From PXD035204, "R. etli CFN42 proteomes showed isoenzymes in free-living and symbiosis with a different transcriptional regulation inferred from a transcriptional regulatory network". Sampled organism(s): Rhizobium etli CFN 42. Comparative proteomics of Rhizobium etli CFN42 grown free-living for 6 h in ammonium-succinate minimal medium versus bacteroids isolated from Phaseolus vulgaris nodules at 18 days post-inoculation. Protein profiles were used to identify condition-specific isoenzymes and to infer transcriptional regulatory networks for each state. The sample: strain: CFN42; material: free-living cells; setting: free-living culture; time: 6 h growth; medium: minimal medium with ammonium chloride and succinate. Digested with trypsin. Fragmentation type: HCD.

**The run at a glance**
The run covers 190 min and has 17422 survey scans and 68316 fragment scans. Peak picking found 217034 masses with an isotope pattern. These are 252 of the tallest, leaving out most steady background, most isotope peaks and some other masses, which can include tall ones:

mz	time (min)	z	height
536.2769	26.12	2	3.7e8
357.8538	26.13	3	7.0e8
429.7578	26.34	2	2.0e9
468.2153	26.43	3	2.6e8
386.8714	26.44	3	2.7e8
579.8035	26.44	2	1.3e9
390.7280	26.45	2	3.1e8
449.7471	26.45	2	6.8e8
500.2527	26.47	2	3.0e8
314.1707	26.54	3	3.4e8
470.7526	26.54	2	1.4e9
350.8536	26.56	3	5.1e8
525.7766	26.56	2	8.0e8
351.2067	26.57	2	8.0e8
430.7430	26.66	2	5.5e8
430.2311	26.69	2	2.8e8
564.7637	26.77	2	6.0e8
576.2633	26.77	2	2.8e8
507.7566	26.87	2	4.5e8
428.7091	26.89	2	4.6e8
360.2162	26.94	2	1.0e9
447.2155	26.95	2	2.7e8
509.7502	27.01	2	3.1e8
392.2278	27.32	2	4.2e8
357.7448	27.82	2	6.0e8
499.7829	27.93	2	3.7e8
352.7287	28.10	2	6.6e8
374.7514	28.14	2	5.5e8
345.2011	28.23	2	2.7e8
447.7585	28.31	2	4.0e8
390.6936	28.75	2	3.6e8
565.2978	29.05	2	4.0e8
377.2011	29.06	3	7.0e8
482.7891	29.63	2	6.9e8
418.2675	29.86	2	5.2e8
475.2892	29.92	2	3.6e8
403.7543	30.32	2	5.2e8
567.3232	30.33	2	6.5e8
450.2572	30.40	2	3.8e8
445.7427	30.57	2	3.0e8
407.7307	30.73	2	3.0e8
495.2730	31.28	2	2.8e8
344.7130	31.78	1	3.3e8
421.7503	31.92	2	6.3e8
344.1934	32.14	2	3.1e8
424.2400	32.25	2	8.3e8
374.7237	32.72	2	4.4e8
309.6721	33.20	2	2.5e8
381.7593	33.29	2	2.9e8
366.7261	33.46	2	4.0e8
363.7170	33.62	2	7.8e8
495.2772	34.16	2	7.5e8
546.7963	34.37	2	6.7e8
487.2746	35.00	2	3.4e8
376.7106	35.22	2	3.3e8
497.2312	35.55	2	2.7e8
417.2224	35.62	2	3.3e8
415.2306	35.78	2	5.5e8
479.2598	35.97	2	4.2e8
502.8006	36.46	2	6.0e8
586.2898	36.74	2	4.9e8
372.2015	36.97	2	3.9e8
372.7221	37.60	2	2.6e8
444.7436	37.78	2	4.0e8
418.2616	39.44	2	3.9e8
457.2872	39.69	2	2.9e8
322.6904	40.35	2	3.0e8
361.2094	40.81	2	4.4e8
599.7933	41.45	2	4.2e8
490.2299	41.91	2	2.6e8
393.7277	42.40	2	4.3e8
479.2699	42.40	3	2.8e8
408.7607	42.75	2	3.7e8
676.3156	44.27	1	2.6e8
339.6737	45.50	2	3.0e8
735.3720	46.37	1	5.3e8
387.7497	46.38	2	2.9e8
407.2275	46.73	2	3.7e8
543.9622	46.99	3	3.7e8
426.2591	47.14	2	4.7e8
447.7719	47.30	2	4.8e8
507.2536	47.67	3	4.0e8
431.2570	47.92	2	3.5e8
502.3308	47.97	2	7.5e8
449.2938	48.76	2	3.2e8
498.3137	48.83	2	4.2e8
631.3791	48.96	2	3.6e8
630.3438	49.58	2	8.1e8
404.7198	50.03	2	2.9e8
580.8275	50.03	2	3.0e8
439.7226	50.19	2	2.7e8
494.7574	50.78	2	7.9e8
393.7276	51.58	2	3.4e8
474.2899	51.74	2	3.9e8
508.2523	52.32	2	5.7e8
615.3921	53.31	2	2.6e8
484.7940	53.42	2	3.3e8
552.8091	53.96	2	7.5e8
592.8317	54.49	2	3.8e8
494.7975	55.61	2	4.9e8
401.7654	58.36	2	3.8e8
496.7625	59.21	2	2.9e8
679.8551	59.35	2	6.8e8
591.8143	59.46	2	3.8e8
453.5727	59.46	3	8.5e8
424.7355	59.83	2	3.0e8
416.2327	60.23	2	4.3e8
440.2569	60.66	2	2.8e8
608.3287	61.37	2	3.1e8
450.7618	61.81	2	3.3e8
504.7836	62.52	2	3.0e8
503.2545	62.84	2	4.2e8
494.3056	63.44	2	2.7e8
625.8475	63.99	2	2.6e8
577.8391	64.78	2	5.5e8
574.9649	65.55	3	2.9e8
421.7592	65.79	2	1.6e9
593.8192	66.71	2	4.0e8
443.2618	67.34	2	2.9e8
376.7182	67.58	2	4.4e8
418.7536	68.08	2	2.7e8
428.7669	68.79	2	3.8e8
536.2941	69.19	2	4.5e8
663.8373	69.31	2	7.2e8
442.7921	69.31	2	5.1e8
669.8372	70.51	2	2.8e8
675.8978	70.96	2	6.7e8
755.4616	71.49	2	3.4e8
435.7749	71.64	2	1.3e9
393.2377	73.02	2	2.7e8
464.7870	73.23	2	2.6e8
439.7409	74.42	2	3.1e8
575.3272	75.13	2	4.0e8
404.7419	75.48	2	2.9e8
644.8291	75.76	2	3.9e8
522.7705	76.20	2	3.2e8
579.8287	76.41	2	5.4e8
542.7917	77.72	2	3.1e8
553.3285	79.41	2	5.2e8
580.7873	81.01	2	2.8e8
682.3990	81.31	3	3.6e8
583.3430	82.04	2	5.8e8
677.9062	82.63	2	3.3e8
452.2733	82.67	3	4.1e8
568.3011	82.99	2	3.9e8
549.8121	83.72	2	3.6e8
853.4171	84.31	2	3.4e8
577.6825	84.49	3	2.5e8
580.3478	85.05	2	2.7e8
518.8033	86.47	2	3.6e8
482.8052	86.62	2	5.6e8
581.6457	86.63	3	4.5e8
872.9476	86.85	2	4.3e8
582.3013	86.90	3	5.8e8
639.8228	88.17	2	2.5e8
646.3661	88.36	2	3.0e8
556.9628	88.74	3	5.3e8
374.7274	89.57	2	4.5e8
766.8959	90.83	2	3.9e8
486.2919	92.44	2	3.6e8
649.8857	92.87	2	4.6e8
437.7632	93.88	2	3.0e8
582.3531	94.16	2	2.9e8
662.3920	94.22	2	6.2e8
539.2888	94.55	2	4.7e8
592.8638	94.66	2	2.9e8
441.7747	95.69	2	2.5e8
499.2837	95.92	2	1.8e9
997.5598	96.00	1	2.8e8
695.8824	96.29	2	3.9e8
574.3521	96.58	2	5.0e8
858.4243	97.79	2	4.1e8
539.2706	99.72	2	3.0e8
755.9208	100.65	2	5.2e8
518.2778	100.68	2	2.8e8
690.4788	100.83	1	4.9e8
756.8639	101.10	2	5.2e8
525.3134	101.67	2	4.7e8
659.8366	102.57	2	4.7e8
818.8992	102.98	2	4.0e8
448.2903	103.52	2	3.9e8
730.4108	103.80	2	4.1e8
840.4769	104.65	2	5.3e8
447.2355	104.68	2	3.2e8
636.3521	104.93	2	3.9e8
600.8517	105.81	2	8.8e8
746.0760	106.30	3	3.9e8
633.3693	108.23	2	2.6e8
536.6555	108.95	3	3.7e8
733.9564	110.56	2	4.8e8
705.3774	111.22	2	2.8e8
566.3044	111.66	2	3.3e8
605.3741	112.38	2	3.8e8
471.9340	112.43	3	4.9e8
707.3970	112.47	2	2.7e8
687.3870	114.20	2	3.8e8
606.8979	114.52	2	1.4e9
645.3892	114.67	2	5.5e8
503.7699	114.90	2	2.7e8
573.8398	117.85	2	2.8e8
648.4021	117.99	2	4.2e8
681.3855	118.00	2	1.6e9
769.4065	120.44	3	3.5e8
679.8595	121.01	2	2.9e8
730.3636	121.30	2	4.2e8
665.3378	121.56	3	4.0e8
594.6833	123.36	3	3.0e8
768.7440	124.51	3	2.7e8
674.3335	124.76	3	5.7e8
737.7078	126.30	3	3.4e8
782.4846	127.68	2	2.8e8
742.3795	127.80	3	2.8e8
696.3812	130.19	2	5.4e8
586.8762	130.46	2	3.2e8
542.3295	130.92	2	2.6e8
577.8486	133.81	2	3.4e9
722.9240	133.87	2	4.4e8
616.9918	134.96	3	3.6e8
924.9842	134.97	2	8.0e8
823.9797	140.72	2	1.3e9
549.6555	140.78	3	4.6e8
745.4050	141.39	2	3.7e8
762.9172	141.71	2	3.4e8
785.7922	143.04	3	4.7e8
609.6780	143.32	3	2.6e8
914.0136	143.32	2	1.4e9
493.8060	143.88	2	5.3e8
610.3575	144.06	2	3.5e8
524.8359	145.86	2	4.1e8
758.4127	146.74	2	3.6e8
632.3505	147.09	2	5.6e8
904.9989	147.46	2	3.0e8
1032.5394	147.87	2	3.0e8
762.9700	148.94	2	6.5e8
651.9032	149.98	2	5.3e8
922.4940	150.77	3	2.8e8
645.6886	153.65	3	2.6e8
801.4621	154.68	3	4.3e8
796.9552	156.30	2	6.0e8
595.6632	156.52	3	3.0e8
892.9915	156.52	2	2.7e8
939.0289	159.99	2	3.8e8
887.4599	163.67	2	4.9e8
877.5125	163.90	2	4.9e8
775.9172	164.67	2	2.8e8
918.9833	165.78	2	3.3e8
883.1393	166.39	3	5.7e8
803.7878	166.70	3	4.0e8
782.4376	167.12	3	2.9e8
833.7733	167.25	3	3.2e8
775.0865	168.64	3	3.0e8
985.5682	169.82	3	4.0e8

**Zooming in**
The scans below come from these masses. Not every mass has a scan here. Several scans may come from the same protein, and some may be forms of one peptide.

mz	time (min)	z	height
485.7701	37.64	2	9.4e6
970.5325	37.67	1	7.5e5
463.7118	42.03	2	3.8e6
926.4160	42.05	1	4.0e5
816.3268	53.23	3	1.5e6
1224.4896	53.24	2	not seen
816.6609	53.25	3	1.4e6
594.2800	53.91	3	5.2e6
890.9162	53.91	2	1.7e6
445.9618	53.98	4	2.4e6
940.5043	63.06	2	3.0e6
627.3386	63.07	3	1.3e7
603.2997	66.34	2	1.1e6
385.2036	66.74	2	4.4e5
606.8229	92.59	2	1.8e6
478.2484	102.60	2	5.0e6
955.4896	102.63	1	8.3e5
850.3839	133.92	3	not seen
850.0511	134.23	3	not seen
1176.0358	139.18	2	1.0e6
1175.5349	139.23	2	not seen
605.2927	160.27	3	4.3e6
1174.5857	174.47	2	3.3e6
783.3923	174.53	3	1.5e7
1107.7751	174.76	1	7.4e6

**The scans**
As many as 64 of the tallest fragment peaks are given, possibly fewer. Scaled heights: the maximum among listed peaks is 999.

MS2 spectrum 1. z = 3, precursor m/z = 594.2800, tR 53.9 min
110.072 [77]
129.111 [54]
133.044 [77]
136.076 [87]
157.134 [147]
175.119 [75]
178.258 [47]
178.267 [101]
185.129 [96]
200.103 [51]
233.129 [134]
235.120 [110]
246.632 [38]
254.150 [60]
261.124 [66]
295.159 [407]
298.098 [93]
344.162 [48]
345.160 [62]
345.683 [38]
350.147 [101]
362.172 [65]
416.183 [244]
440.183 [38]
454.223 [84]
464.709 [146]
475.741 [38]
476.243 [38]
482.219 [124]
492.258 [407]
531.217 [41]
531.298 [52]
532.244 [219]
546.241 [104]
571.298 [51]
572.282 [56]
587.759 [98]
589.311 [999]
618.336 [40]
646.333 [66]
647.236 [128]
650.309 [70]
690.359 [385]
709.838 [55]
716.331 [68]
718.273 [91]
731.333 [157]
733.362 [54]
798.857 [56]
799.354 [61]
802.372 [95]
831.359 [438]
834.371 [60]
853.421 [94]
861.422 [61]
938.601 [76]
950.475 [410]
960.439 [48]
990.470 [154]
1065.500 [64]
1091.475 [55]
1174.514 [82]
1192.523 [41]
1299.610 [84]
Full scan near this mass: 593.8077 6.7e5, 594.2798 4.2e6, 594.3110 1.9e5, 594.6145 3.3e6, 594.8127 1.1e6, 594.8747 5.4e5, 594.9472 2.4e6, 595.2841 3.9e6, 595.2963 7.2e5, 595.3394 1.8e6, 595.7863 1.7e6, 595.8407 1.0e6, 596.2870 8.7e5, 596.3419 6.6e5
Sequence: LAC(cam)HPHDPYTPPGYR
Probability: 99%
What each peak is: 110.072: imm H; 133.044: imm C(cam); 136.076: imm Y; 157.134: a2; 175.119: y1; 185.129: b2; 233.129: internal PY-CO; 235.120: internal HP; 246.632: y4²⁺; 261.124: internal PY; 295.159: y5²⁺; 298.098: internal C(cam)H; 344.162: internal PYT-H2O; 345.160: b3; 345.683: y6²⁺; 350.147: internal PHD; 362.172: internal PYT; 416.183: b7²⁺; 454.223: a4; 464.709: b8²⁺; 475.741: y8²⁺; 476.243: y8²⁺ M+1; 482.219: b4; 492.258: y4; 546.241: b9²⁺; 572.282: y5-NH3; 587.759: b10-H2O²⁺; 589.311: y5; 650.309: y11²⁺; 690.359: y6; 709.838: y12-H2O²⁺; 716.331: b6; 798.857: y13²⁺; 799.354: y13²⁺ M+1; 831.359: b7; 834.371: y14²⁺; 853.421: y7; 950.475: y8; 1065.500: y9; 1091.475: b9; 1174.514: b10-H2O; 1192.523: b10; 1299.610: y11

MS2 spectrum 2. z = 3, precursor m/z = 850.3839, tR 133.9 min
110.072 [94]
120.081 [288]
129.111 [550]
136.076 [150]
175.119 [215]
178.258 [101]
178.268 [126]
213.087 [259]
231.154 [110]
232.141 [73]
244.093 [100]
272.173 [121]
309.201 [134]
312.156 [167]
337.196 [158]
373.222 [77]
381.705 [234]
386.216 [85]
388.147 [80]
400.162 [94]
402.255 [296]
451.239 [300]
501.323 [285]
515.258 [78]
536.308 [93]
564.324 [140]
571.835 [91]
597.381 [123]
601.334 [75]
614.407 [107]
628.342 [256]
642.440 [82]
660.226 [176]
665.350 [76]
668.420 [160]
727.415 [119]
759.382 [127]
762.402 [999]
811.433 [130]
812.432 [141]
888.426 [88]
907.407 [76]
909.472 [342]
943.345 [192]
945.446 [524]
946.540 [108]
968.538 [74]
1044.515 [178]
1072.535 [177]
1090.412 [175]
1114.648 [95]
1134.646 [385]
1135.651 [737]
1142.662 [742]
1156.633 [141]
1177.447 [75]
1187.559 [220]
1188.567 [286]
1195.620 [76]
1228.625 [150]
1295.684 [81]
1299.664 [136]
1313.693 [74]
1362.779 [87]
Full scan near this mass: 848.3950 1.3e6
Sequence: ENPYHGLNFC(cam)QGSVGEMLENPR selected as M+1
Probability: 99%
What each peak is: 110.072: imm H; 120.081: imm F; 136.076: imm Y; 175.119: y1; 244.093: b2; 272.173: y2; 386.216: y3; 515.258: y4; 628.342: y5; 759.382: y6; 888.426: y7; 907.407: b8-H2O; 945.446: y8; 1044.515: y9; 1188.567: y11

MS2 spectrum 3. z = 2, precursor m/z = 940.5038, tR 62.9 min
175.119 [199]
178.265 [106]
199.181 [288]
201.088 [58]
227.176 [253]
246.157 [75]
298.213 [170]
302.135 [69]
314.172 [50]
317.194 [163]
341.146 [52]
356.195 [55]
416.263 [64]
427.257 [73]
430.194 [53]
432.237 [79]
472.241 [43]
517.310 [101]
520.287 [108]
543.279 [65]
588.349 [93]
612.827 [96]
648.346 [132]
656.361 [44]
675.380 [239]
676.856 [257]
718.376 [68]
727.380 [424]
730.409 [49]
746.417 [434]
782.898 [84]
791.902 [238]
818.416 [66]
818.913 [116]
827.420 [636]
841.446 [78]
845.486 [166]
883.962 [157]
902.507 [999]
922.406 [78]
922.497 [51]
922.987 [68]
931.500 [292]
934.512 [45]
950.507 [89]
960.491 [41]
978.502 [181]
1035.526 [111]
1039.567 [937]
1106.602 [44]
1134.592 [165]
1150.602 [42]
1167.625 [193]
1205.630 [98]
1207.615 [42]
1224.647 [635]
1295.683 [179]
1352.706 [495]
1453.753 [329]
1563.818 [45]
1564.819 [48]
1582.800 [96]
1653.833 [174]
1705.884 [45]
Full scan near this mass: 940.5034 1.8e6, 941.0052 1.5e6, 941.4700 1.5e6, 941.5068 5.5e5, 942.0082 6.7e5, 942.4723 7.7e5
Sequence: IIAETGAGQHGVASATVAAR
Probability: 99%
What each peak is: 175.119: y1; 199.181: a2; 201.088: internal AE; 227.176: b2; 246.157: y2; 298.213: b3; 302.135: internal AET; 314.172: internal IAE; 317.194: y3; 416.263: y4; 427.257: b4; 517.310: y5; 520.287: y11²⁺; 588.349: y6; 612.827: y13²⁺; 648.346: y14²⁺; 656.361: b7; 675.380: y7; 676.856: y15²⁺; 718.376: y16-H2O²⁺; 727.380: y16²⁺; 746.417: y8; 782.898: y17-H2O²⁺; 791.902: y17²⁺; 818.416: y18-H2O²⁺; 818.913: y18-NH3²⁺; 827.420: y18²⁺; 841.446: b9; 845.486: y9; 883.962: y19²⁺; 902.507: y10; 931.500: prec-H2O²⁺; 950.507: a10; 960.491: b10-H2O; 978.502: b10; 1035.526: b11; 1039.567: y11; 1106.602: a12; 1134.592: b12; 1150.602: y12-NH3; 1167.625: y12; 1205.630: b13; 1207.615: y13-NH3; 1224.647: y13; 1295.683: y14; 1352.706: y15; 1453.753: y16; 1563.818: b17; 1564.819: b17 M+1; 1582.800: y17; 1653.833: y18; 1705.884: b19

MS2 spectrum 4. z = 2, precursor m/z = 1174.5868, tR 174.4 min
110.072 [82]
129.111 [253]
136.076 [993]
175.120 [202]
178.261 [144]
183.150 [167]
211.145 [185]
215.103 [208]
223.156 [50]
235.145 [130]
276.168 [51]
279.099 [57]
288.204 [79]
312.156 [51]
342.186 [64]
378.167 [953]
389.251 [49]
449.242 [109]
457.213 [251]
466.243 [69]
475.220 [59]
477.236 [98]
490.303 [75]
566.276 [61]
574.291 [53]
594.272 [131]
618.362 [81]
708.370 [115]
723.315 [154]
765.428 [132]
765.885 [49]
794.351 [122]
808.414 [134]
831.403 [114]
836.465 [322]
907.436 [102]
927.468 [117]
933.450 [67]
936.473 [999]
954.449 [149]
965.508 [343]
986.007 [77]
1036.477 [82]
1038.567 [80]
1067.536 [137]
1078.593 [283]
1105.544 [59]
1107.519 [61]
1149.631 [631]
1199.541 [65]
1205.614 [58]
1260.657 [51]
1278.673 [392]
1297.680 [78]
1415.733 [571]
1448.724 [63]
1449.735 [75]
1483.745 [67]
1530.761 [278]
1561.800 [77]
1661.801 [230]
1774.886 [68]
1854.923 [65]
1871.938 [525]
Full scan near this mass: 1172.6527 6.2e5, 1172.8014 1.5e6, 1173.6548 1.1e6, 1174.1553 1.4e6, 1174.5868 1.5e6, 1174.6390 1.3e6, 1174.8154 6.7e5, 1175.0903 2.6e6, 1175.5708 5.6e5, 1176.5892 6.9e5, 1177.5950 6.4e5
Sequence: VDYVPIMDHEALEAFQTLTR
Probability: 99%
What each peak is: 110.072: imm H; 136.076: imm Y; 175.120: y1; 183.150: internal PI-CO; 211.145: internal PI; 215.103: b2; 276.168: y2; 279.099: internal DY; 342.186: internal PIM; 378.167: b3; 389.251: y3; 449.242: a4; 457.213: internal PIMD; 475.220: internal DYVP; 477.236: b4; 490.303: y4; 574.291: b5; 594.272: internal PIMDH; 618.362: y5; 708.370: y12²⁺; 723.315: internal PIMDHE; 765.428: y6; 765.885: y13²⁺; 831.403: y14²⁺; 836.465: y7; 927.468: y16-H2O²⁺; 933.450: b8; 936.473: y16²⁺; 965.508: y8; 986.007: y17²⁺; 1067.536: y18²⁺; 1078.593: y9; 1149.631: y10; 1199.541: b10; 1260.657: y11-H2O; 1278.673: y11; 1415.733: y12; 1530.761: y13; 1661.801: y14; 1774.886: y15; 1854.923: y16-NH3; 1871.938: y16

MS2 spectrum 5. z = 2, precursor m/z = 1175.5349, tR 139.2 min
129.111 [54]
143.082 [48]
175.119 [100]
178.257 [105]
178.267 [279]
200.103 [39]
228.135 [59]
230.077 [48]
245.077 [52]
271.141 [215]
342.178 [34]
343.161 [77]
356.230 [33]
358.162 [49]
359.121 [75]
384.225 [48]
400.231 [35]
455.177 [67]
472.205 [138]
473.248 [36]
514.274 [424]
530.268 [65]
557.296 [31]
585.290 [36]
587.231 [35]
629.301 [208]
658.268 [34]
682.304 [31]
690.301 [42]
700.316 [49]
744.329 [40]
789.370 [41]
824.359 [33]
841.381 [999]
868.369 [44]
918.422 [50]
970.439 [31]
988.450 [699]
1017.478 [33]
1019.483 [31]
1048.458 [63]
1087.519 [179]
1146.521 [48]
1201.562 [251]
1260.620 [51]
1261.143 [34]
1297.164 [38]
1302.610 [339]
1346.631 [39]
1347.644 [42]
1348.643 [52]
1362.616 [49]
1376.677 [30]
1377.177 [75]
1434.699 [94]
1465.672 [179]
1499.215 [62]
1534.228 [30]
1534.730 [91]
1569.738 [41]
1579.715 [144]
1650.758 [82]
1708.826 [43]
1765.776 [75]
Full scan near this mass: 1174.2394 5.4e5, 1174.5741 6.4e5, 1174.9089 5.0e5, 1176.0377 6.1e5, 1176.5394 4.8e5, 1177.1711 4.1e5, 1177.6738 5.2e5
Sequence: LNDELDANYTNVFPDDGGPQR
Probability: 99%
What each peak is: 175.119: y1; 228.135: b2; 230.077: internal ND; 245.077: internal DE; 343.161: b3; 358.162: internal DEL; 359.121: internal NDE; 400.231: y3; 455.177: b4-NH3; 472.205: b4; 514.274: y5; 557.296: a5; 585.290: b5; 629.301: y6; 682.304: b6-H2O; 700.316: b6; 744.329: y7; 824.359: y8-NH3; 841.381: y8; 868.369: b8-NH3; 970.439: y9-H2O; 988.450: y9; 1048.458: b9; 1087.519: y10; 1201.562: y11; 1302.610: y12; 1362.616: b12; 1465.672: y13; 1579.715: y14; 1650.758: y15; 1765.776: y16

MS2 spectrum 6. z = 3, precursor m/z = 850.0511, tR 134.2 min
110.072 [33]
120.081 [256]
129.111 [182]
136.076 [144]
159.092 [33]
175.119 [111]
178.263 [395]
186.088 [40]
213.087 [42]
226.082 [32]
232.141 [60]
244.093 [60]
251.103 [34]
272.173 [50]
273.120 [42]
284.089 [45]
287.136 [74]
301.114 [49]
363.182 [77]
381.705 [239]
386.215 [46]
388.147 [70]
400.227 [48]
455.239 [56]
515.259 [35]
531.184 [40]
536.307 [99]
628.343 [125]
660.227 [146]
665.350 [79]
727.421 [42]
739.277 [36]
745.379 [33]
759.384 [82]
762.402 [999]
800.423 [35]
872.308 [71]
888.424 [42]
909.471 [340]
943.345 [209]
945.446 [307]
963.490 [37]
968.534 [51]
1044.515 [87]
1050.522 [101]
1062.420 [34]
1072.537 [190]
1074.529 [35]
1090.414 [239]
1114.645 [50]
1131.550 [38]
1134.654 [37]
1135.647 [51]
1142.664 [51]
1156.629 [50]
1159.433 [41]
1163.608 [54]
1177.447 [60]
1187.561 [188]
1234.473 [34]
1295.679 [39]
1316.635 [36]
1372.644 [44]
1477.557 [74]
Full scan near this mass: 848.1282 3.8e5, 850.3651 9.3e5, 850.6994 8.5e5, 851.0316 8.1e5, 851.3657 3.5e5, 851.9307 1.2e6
Sequence: ENPYHGLNFC(cam)QGSVGEMLENPR
Probability: 99%
What each peak is: 110.072: imm H; 120.081: imm F; 136.076: imm Y; 175.119: y1; 226.082: b2-H2O; 244.093: b2; 272.173: y2; 273.120: internal QGS; 386.215: y3; 515.259: y4; 628.343: y5; 759.384: y6; 888.424: y7; 945.446: y8; 1044.515: y9; 1131.550: y10; 1316.635: y12

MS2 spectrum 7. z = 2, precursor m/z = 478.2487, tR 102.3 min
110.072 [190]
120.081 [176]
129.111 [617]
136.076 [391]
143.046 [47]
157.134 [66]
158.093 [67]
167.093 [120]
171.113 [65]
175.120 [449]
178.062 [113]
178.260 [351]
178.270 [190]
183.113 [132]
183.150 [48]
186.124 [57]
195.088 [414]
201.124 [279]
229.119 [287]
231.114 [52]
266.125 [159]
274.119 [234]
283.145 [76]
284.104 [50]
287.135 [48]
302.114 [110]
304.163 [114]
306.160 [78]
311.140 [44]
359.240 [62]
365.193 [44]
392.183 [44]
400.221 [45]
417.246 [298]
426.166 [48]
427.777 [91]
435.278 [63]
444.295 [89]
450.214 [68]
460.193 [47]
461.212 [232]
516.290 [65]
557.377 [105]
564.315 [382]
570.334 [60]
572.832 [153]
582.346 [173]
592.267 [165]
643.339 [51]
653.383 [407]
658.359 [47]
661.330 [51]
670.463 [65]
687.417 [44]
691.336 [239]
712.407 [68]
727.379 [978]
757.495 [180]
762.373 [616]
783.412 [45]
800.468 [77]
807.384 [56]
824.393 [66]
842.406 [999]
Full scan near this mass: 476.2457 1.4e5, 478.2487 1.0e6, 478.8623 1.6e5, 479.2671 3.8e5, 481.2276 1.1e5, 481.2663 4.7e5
Sequence: IDYFLER
Probability: 99%
What each peak is: 120.081: imm F; 136.076: imm Y; 158.093: y1-NH3; 175.120: y1; 201.124: a2; 229.119: b2; 283.145: internal YF-CO; 287.135: y2-NH3; 304.163: y2; 311.140: internal YF; 392.183: b3; 400.221: y3-NH3; 417.246: y3; 426.166: internal DYF; 564.315: y4; 727.379: y5; 824.393: y6-H2O; 842.406: y6

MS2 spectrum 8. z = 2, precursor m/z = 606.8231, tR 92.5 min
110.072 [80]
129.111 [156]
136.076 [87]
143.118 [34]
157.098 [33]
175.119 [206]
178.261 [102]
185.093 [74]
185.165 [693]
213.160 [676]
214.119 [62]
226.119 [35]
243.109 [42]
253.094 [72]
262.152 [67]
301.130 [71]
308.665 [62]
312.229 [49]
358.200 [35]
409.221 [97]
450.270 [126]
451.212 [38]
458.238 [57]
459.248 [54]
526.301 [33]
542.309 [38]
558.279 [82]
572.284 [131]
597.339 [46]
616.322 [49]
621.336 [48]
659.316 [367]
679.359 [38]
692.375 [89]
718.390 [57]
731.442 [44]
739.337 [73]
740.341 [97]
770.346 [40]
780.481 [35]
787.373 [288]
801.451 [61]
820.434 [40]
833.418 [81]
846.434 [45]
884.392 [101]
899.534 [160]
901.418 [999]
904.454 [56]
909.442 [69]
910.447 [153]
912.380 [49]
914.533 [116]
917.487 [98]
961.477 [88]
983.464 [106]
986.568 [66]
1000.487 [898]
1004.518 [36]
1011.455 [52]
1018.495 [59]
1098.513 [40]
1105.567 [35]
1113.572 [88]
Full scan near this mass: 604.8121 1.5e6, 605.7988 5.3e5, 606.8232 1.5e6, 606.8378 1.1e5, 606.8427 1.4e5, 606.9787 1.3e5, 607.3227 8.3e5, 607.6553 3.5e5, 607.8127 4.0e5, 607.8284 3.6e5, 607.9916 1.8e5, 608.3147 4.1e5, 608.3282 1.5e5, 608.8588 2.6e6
Sequence: VLVNQSYFSR
Probability: 99%
What each peak is: 136.076: imm Y; 175.119: y1; 185.165: a2; 213.160: b2; 214.119: internal VN; 243.109: internal NQ; 262.152: y2; 312.229: b3; 409.221: y3; 451.212: y7²⁺; 572.284: y4; 659.316: y5; 770.346: y6-NH3; 787.373: y6; 884.392: y7-NH3; 901.418: y7; 983.464: y8-NH3; 1000.487: y8; 1113.572: y9

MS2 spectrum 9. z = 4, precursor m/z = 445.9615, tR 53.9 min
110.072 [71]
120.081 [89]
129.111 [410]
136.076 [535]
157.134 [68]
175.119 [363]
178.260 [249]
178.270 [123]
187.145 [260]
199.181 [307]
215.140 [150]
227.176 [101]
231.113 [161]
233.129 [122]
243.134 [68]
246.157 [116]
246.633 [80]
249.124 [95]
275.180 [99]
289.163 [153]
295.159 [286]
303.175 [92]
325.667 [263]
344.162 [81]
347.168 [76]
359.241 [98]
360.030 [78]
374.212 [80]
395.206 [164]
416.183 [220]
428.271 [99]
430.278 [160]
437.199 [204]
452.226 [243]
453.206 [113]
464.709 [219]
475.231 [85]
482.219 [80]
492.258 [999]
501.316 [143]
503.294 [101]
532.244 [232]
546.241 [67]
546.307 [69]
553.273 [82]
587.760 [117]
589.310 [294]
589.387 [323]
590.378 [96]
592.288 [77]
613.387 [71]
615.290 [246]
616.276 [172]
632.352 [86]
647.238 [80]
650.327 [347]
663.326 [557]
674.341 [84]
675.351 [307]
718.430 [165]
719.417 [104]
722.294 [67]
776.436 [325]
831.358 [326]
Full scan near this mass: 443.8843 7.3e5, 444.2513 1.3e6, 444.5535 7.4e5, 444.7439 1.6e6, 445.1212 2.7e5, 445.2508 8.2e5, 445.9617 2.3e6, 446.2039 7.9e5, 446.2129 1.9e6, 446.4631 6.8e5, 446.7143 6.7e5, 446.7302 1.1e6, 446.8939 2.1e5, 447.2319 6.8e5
Same neutral mass as scan 1, at another charge and at about the same time. Recurring here: scan 1's b7²⁺, b8²⁺, b9²⁺, y1, y4, y4²⁺, y5 and y5²⁺.
Sequence: LAC(cam)HPHDPYTPPGYR
Probability: 99%
What each peak is: 110.072: imm H; 136.076: imm Y; 157.134: a2; 175.119: y1; 246.633: y4²⁺; 295.159: y5²⁺; 395.206: y3; 416.183: b7²⁺; 464.709: b8²⁺; 475.231: y4-NH3; 482.219: b4; 492.258: y4; 546.241: b9²⁺; 587.760: b10-H2O²⁺; 589.310: y5; 831.358: b7

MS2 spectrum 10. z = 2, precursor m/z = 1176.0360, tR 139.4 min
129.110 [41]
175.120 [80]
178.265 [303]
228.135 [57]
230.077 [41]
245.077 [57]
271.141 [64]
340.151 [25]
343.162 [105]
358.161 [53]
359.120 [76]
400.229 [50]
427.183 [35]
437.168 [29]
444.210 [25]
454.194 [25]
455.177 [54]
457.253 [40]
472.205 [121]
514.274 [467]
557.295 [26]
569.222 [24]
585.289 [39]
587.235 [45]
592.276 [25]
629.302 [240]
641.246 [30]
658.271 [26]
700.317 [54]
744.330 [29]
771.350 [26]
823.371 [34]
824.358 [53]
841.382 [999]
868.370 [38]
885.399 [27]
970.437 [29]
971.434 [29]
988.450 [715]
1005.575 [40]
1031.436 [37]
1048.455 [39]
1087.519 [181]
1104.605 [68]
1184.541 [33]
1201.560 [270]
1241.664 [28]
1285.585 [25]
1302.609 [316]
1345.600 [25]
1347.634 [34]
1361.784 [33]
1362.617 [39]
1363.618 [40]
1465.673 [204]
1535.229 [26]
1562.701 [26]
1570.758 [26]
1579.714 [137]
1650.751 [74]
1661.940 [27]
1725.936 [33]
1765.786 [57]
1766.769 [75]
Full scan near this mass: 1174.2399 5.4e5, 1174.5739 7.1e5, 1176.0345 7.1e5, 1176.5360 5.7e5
Sequence: LNDELDANYTNVFPDDGGPQR selected as M+1
Probability: 99%
What each peak is: 175.120: y1; 228.135: b2; 230.077: internal ND; 245.077: internal DE; 340.151: internal DEL-H2O; 343.162: b3; 358.161: internal DEL; 359.120: internal NDE; 400.229: y3; 444.210: a4; 454.194: b4-H2O; 455.177: b4-NH3; 457.253: y4; 472.205: b4; 514.274: y5; 557.295: a5; 585.289: b5; 592.276: y11-H2O²⁺; 629.302: y6; 700.317: b6; 744.330: y7; 771.350: b7; 823.371: y8-H2O; 824.358: y8-NH3; 841.382: y8; 868.370: b8-NH3; 885.399: b8; 970.437: y9-H2O; 971.434: y9-H2O M+1; 988.450: y9; 1031.436: b9-NH3; 1048.455: b9; 1087.519: y10; 1184.541: y11-NH3; 1201.560: y11; 1285.585: y12-NH3; 1302.609: y12; 1345.600: b12-NH3; 1362.617: b12; 1363.618: b12 M+1; 1465.673: y13; 1562.701: y14-NH3; 1579.714: y14; 1650.751: y15; 1765.786: y16

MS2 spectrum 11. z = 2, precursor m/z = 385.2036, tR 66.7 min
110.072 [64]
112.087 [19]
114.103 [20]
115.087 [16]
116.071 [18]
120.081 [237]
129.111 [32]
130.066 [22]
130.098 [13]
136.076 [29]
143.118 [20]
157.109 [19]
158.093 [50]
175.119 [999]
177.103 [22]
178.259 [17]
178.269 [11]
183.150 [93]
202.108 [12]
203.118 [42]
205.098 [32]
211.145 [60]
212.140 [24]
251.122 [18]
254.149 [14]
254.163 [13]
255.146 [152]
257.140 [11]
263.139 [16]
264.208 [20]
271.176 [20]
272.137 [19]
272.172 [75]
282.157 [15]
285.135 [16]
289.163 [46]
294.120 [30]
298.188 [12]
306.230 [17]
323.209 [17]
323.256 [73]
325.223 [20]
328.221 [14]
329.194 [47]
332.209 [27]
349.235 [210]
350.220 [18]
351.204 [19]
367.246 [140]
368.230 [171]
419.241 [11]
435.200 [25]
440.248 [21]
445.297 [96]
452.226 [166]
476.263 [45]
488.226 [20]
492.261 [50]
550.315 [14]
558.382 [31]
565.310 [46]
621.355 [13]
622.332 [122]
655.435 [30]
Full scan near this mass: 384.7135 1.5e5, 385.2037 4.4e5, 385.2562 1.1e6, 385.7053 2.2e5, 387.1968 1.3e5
Sequence: FGIYGGR
Probability: 98%
What each peak is: 112.087: imm R-NH3; 120.081: imm F; 136.076: imm Y; 157.109: y1-H2O; 158.093: y1-NH3; 175.119: y1; 177.103: a2; 205.098: b2; 272.137: y3-NH3; 289.163: y3; 435.200: y4-NH3; 452.226: y4; 565.310: y5; 622.332: y6

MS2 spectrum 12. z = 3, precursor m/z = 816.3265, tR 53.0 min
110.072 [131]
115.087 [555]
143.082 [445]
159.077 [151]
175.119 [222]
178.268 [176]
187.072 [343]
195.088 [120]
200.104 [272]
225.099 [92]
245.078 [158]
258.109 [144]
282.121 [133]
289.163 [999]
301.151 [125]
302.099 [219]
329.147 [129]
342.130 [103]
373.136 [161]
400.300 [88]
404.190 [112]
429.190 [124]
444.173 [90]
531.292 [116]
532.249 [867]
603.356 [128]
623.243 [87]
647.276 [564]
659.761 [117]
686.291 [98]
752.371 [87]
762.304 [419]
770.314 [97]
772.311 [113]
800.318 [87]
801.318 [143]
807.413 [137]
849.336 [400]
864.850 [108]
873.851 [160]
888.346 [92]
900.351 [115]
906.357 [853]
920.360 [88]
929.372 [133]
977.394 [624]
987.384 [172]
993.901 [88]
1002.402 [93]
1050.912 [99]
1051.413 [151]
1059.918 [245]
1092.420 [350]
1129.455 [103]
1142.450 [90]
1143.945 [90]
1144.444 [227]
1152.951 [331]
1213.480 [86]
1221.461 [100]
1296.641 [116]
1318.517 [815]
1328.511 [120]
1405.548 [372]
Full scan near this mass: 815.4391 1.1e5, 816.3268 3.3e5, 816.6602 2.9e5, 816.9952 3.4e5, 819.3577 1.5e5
Sequence: AAGEDEQFGHSPEDAGSDDGADNR
Probability: 99%
What each peak is: 110.072: imm H; 115.087: a2; 143.082: b2; 159.077: internal GE-CO; 175.119: y1; 187.072: internal GE; 195.088: internal GH; 200.104: b3; 225.099: internal HS; 245.078: internal ED; 258.109: internal EQ; 282.121: internal GHS; 289.163: y2; 301.151: a4; 302.099: internal GED; 329.147: b4; 342.130: internal PED; 373.136: internal DEQ; 404.190: y3; 429.190: internal FGHS; 444.173: b5; 532.249: y5; 647.276: y6; 659.761: y13²⁺; 762.304: y7; 800.318: y16²⁺; 849.336: y8; 864.850: y17-H2O²⁺; 873.851: y17²⁺; 888.346: b9-NH3; 906.357: y9; 929.372: y18-NH3²⁺; 977.394: y10; 1002.402: y19²⁺; 1050.912: y20-H2O²⁺; 1051.413: y20-NH3²⁺; 1059.918: y20²⁺; 1092.420: y11; 1129.455: b11; 1143.945: y22-H2O²⁺; 1144.444: y22-NH3²⁺; 1152.951: y22²⁺; 1221.461: y12; 1318.517: y13; 1405.548: y14

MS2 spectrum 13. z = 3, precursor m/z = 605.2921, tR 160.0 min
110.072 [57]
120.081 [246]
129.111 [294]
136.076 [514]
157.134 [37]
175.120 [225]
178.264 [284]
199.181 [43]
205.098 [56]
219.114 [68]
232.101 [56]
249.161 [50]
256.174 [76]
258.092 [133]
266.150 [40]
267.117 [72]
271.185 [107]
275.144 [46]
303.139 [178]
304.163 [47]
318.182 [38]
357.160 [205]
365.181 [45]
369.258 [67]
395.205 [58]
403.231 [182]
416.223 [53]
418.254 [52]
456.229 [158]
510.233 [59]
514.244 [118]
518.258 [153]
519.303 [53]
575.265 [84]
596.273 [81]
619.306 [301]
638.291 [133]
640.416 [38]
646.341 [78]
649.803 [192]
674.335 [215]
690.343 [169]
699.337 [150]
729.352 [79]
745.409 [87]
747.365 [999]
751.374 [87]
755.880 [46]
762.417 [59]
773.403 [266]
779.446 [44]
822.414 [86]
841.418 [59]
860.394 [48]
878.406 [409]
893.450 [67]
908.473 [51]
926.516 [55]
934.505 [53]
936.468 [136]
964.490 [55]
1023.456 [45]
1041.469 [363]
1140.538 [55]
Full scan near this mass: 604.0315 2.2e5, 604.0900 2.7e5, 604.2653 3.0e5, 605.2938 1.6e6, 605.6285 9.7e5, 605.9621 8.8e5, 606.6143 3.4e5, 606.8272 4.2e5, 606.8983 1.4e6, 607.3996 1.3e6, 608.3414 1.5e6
Sequence: FGLPC(cam)VVYMGATDVER
Probability: 99%
What each peak is: 120.081: imm F; 136.076: imm Y; 175.120: y1; 205.098: b2; 258.092: internal PC(cam); 304.163: y2; 318.182: b3; 357.160: internal PC(cam)V; 365.181: y7-H2O²⁺; 403.231: y3; 456.229: internal PC(cam)VV; 518.258: y4; 575.265: b5; 619.306: y5; 646.341: a6; 674.335: b6; 690.343: y6; 729.352: y7-H2O; 745.409: a7; 747.365: y7; 773.403: b7; 860.394: y8-H2O; 878.406: y8; 908.473: a8; 936.468: b8; 1023.456: y9-H2O; 1041.469: y9; 1140.538: y10

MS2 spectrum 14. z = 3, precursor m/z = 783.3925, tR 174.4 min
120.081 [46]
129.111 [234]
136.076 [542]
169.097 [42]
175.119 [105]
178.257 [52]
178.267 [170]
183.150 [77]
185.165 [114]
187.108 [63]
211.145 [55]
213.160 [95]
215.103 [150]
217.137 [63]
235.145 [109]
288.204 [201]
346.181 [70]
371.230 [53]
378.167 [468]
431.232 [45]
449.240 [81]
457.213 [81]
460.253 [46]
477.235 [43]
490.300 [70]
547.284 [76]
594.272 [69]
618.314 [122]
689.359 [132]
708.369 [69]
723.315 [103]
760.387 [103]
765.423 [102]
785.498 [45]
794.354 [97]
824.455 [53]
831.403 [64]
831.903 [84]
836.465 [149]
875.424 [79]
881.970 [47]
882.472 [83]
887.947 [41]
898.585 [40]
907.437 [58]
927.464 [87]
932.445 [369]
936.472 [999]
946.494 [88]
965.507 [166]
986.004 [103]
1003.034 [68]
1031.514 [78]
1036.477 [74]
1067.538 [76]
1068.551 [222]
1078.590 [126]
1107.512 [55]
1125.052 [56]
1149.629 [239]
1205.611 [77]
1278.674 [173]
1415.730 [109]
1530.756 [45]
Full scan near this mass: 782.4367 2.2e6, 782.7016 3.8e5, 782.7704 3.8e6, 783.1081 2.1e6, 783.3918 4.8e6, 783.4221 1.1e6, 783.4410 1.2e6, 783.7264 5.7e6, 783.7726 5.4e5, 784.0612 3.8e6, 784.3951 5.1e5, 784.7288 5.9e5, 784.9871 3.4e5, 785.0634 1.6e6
The same neutral mass as scan 4, in a different charge state and at about the same time. Recurring here: scan 4's y11, y12, y12²⁺, y13, y14²⁺, y16²⁺, y17²⁺ and y18²⁺.
Sequence: VDYVPIMDHEALEAFQTLTR
Probability: 99%
What each peak is: 120.081: imm F; 136.076: imm Y; 175.119: y1; 183.150: internal PI-CO; 187.108: a2; 211.145: internal PI; 215.103: b2; 378.167: b3; 449.240: a4; 457.213: internal PIMD; 477.235: b4; 490.300: y4; 594.272: internal PIMDH; 708.369: y12²⁺; 723.315: internal PIMDHE; 765.423: y6; 831.403: y14²⁺; 831.903: y14²⁺ M+1; 836.465: y7; 887.947: y15²⁺; 927.464: y16-H2O²⁺; 936.472: y16²⁺; 965.507: y8; 986.004: y17²⁺; 1067.538: y18²⁺; 1078.590: y9; 1125.052: y19²⁺; 1149.629: y10; 1278.674: y11; 1415.730: y12; 1530.756: y13

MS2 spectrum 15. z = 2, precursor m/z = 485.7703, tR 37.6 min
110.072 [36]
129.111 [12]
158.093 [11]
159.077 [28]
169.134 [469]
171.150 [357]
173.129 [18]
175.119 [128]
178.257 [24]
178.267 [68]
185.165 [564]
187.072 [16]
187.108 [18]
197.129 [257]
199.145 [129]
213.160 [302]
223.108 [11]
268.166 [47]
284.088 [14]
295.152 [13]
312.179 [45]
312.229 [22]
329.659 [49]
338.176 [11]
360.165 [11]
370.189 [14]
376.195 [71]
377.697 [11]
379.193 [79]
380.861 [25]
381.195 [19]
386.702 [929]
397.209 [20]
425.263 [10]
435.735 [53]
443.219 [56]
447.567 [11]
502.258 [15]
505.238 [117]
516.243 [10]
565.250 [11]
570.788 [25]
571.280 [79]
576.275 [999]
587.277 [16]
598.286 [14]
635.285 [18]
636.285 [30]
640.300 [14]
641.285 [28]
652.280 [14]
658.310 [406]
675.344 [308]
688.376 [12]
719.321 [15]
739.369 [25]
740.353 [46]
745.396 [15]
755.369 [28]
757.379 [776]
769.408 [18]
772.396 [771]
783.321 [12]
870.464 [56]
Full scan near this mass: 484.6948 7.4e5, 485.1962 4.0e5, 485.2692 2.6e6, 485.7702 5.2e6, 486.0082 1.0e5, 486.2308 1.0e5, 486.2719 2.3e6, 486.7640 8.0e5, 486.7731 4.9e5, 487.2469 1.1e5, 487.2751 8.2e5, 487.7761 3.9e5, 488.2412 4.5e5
Sequence: VVPVAESNR
Probability: 98%
What each peak is: 158.093: y1-NH3; 169.134: internal VP-CO; 171.150: a2; 175.119: y1; 197.129: internal VP; 199.145: b2; 268.166: internal PVA; 329.659: y6-NH3²⁺; 338.176: y6²⁺; 376.195: y3; 377.697: y7-H2O²⁺; 386.702: y7²⁺; 397.209: internal PVAE; 505.238: y4; 576.275: y5; 598.286: internal PVAESN; 675.344: y6; 755.369: y7-NH3; 772.396: y7
Looks chimeric with: VIVSQMHR, charge 2, m/z 485.27; its peaks: 213.160: b2; 312.179: y2; 312.229: b3; 443.219: y3; 571.280: y4; 658.310: y5; 757.379: y6; 870.464: y7

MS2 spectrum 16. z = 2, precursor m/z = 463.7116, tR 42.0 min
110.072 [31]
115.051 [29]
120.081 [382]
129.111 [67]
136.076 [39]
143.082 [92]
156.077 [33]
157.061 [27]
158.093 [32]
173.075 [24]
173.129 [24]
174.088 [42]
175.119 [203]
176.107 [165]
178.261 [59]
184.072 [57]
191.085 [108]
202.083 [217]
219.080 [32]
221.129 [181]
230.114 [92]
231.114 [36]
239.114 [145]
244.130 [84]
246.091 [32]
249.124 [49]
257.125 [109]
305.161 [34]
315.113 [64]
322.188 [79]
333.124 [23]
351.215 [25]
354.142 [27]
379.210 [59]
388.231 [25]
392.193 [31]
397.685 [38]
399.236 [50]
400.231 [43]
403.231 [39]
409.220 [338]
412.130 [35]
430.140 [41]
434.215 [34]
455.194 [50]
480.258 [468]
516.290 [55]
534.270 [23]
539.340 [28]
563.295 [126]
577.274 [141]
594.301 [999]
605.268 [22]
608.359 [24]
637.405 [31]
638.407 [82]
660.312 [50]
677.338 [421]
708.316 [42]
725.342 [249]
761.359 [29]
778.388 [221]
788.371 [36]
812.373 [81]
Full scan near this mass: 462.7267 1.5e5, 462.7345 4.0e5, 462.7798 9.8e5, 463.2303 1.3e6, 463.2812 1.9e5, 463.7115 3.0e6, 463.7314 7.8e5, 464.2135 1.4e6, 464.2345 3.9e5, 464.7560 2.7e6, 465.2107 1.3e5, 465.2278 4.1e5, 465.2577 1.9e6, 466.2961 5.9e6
Sequence: GGSMNASFR
Probability: 99%
What each peak is: 115.051: b2; 120.081: imm F; 158.093: y1-NH3; 174.088: a3; 175.119: y1; 184.072: b3-H2O; 191.085: internal SM-CO; 202.083: b3; 219.080: internal SM; 246.091: internal MN; 305.161: y2-NH3; 315.113: b4-H2O; 322.188: y2; 333.124: b4; 392.193: y3-NH3; 397.685: y7-H2O²⁺; 409.220: y3; 430.140: b5-NH3; 455.194: prec-NH3²⁺; 480.258: y4; 577.274: y5-NH3; 594.301: y5; 708.316: y6-NH3; 725.342: y6; 812.373: y7

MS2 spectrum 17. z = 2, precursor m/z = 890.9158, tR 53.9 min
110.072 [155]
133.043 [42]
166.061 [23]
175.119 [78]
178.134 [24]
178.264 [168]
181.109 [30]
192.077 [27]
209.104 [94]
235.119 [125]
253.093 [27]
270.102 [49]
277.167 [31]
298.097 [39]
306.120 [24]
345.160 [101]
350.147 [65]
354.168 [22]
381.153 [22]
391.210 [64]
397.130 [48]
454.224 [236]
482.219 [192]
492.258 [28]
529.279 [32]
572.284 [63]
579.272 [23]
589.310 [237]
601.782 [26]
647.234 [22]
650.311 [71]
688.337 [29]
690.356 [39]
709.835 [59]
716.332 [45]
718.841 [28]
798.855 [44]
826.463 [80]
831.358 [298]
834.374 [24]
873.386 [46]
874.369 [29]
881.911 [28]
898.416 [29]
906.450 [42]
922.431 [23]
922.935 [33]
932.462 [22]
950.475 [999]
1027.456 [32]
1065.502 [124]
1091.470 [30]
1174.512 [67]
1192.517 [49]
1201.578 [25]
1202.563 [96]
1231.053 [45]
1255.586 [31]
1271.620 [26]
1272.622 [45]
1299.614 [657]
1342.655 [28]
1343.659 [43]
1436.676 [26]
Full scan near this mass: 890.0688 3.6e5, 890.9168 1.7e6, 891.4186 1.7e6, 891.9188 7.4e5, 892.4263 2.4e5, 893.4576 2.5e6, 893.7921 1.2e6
Same neutral mass as scan 9, at another charge and at about the same time. The peaks in common include that scan's b4, b7, y1, y4 and y5.
Sequence: LAC(cam)HPHDPYTPPGYR
Probability: 99%
What each peak is: 110.072: imm H; 133.043: imm C(cam); 175.119: y1; 235.119: internal HP; 253.093: internal HD; 270.102: internal C(cam)H-CO; 298.097: internal C(cam)H; 345.160: b3; 350.147: internal PHD; 454.224: a4; 482.219: b4; 492.258: y4; 572.284: y5-NH3; 579.272: b5; 589.310: y5; 601.782: y10²⁺; 650.311: y11²⁺; 688.337: a6; 690.356: y6; 709.835: y12-H2O²⁺; 716.332: b6; 718.841: y12²⁺; 798.855: y13²⁺; 831.358: b7; 834.374: y14²⁺; 881.911: prec-H2O²⁺; 932.462: y8-H2O; 950.475: y8; 1065.502: y9; 1091.470: b9; 1174.512: b10-H2O; 1192.517: b10; 1202.563: y10; 1299.614: y11; 1436.676: y12

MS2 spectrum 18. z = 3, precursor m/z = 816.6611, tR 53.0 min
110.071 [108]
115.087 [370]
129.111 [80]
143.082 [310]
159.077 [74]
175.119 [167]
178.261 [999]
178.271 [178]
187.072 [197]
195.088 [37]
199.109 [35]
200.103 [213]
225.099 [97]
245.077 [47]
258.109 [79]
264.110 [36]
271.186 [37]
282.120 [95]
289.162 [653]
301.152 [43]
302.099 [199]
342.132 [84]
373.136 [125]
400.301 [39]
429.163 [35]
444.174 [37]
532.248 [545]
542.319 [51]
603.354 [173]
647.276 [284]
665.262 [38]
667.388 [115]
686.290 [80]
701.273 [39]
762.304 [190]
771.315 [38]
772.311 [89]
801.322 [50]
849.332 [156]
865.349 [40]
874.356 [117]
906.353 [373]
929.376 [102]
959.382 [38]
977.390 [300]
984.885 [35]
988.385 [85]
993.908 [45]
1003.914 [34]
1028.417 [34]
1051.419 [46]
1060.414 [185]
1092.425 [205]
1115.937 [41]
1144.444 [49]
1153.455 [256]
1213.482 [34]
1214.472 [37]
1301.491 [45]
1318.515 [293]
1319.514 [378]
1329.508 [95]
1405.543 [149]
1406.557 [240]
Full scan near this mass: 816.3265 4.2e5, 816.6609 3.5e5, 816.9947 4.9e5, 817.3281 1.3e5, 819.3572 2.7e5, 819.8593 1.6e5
Sequence: AAGEDEQFGHSPEDAGSDDGADNR selected as M+1
Probability: 99%
What each peak is: 110.071: imm H; 115.087: a2; 143.082: b2; 159.077: internal GE-CO; 175.119: y1; 187.072: internal GE; 195.088: internal GH; 200.103: b3; 225.099: internal HS; 245.077: internal ED; 258.109: internal EQ; 264.110: internal GHS-H2O; 282.120: internal GHS; 289.162: y2; 302.099: internal GED; 342.132: internal PED; 373.136: internal DEQ; 429.163: internal SPED; 444.174: b5; 532.248: y5; 647.276: y6; 701.273: b7; 762.304: y7; 771.315: b15²⁺; 849.332: y8; 906.353: y9; 929.376: y18-NH3²⁺; 959.382: y10-H2O; 977.390: y10; 1092.425: y11; 1144.444: y22-NH3²⁺; 1301.491: y13-NH3; 1318.515: y13; 1319.514: y13 M+1; 1405.543: y14; 1406.557: y14 M+1

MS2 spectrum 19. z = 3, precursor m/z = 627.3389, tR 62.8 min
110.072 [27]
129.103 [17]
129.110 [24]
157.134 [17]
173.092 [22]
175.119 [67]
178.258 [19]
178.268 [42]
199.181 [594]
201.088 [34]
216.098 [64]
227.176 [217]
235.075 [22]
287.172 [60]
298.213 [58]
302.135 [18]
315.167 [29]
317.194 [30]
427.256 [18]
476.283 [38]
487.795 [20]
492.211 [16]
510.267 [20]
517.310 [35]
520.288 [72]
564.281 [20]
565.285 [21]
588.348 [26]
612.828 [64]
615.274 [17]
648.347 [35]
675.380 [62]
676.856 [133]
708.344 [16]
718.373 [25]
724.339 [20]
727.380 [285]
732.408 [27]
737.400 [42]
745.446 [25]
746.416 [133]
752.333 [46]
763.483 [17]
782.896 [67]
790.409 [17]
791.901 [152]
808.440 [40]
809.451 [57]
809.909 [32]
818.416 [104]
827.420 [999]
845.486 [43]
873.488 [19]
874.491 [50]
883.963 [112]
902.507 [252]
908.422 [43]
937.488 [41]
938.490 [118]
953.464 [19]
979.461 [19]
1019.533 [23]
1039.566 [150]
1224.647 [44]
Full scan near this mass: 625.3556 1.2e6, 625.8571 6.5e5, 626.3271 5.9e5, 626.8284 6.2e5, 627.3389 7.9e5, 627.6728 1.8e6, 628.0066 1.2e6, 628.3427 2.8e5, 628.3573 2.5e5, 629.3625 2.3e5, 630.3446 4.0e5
Same neutral mass as scan 3, in a different charge state and at about the same time. The peaks in common include scan 3's y13, y13²⁺, y14²⁺, y15²⁺, y16²⁺, y17²⁺, y18²⁺ and y19²⁺.
Sequence: IIAETGAGQHGVASATVAAR
Probability: 99%
What each peak is: 110.072: imm H; 173.092: internal AT; 175.119: y1; 199.181: a2; 201.088: internal AE; 227.176: b2; 298.213: b3; 302.135: internal AET; 315.167: internal GVAS; 317.194: y3; 427.256: b4; 517.310: y5; 520.288: y11²⁺; 588.348: y6; 612.828: y13²⁺; 648.347: y14²⁺; 675.380: y7; 676.856: y15²⁺; 718.373: y16-H2O²⁺; 727.380: y16²⁺; 746.416: y8; 782.896: y17-H2O²⁺; 791.901: y17²⁺; 818.416: y18-H2O²⁺; 827.420: y18²⁺; 845.486: y9; 883.963: y19²⁺; 902.507: y10; 1039.566: y11; 1224.647: y13

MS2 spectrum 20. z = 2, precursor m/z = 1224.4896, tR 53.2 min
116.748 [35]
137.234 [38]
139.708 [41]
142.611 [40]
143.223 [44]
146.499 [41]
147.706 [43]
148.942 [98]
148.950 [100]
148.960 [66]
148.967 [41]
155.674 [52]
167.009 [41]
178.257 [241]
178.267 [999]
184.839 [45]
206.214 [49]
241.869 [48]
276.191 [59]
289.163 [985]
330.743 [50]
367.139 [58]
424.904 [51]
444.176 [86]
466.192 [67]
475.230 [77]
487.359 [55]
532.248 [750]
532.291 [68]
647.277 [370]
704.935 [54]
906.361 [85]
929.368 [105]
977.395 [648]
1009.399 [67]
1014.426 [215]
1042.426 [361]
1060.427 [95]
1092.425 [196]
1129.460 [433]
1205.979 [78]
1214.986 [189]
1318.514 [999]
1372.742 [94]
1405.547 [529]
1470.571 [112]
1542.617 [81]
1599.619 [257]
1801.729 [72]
Sequence: AAGEDEQFGHSPEDAGSDDGADNR selected as M+1
Probability: 99%
What each peak is: 289.163: y2; 444.176: b5; 475.230: y4; 532.248: y5; 647.277: y6; 906.361: y9; 929.368: y18-NH3²⁺; 977.395: y10; 1014.426: a10; 1042.426: b10; 1092.425: y11; 1129.460: b11; 1214.986: prec-H2O²⁺; 1318.514: y13; 1405.547: y14; 1470.571: b14; 1542.617: y15; 1599.619: y16

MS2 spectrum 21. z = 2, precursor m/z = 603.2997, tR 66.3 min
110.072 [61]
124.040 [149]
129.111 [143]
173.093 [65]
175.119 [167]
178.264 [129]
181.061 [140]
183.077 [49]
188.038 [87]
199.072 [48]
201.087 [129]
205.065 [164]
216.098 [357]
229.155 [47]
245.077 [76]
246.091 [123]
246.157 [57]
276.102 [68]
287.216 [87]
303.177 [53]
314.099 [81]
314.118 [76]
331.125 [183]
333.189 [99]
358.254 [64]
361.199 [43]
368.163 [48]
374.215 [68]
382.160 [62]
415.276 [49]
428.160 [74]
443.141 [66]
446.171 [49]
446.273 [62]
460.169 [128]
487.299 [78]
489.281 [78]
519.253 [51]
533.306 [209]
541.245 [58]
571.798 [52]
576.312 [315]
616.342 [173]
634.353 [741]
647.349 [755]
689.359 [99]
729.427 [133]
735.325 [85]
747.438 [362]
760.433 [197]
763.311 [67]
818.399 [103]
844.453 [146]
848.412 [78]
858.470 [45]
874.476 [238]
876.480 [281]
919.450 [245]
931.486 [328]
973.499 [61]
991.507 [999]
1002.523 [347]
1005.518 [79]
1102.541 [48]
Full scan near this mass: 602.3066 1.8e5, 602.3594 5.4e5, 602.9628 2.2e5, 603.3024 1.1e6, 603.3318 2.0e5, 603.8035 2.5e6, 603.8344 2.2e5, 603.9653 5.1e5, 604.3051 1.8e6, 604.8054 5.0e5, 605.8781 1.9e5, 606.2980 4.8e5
Sequence: EAMNIASSVQR
Probability: 99%
What each peak is: 173.093: a2; 175.119: y1; 183.077: b2-H2O; 201.087: b2; 303.177: y2; 314.118: b3-H2O; 428.160: b4-H2O; 446.171: b4; 489.281: y4; 541.245: b5-H2O; 576.312: y5; 647.349: y6; 760.433: y7; 874.476: y8; 1005.518: y9
Looks chimeric with: SQDEITSLSAR, charge 2, m/z 603.80; its peaks: 216.098: b2; 246.157: y2; 331.125: b3; 333.189: y3; 446.273: y4; 460.169: b4; 533.306: y5; 634.353: y6; 747.438: y7; 876.480: y8; 991.507: y9

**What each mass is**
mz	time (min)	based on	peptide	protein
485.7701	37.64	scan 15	VVPVAESNR	uxuAch
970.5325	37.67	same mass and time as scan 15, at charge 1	VVPVAESNR	uxuAch
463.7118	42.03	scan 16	GGSMNASFR	uxuAch
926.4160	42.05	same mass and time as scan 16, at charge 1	GGSMNASFR	uxuAch
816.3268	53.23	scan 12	AAGEDEQFGHSPEDAGSDDGADNR	rpoNch
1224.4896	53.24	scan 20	AAGEDEQFGHSPEDAGSDDGADNR selected as M+1	rpoNch
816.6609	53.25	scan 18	AAGEDEQFGHSPEDAGSDDGADNR selected as M+1	rpoNch
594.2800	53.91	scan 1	LAC(cam)HPHDPYTPPGYR	uxuAch
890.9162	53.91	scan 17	LAC(cam)HPHDPYTPPGYR	uxuAch
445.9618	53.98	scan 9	LAC(cam)HPHDPYTPPGYR	uxuAch
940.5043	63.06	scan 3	IIAETGAGQHGVASATVAAR	trpB
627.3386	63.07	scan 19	IIAETGAGQHGVASATVAAR	trpB
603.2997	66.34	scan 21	EAMNIASSVQR	rpoNch
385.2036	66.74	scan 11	FGIYGGR	trpB
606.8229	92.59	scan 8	VLVNQSYFSR	rpoNch
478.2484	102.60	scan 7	IDYFLER	uxuAch
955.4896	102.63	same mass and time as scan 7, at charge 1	IDYFLER	uxuAch
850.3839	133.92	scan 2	ENPYHGLNFC(cam)QGSVGEMLENPR selected as M+1	uxuAch
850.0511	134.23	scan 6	ENPYHGLNFC(cam)QGSVGEMLENPR	uxuAch
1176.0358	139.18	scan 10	LNDELDANYTNVFPDDGGPQR selected as M+1	rpoNch
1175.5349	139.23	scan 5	LNDELDANYTNVFPDDGGPQR	rpoNch
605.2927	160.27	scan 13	FGLPC(cam)VVYMGATDVER	trpB
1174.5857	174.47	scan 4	VDYVPIMDHEALEAFQTLTR	trpB
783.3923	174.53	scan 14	VDYVPIMDHEALEAFQTLTR	trpB
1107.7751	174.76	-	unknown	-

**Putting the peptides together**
- Scans 1, 2, 6, 7, 9, 15, 16 and 17: 5 peptides of mannonate dehydratase (uxuAch, Q2K8J4). These scans cover residues 124-132, 157-172, 175-189 and 209-230 of its 324 residues.
- Scans 3, 4, 11, 13, 14 and 19: 4 peptides of Tryptophan synthase beta chain (trpB, Q2KE82). These scans cover residues 20-26, 118-153 and 334-353 of its 406 residues.
- Scans 5, 8, 10, 12, 18, 20 and 21: 4 peptides of RNA polymerase sigma-54 factor (rpoNch, Q2KD60). These scans cover residues 63-86, 106-126, 331-340 and 496-506 of its 519 residues.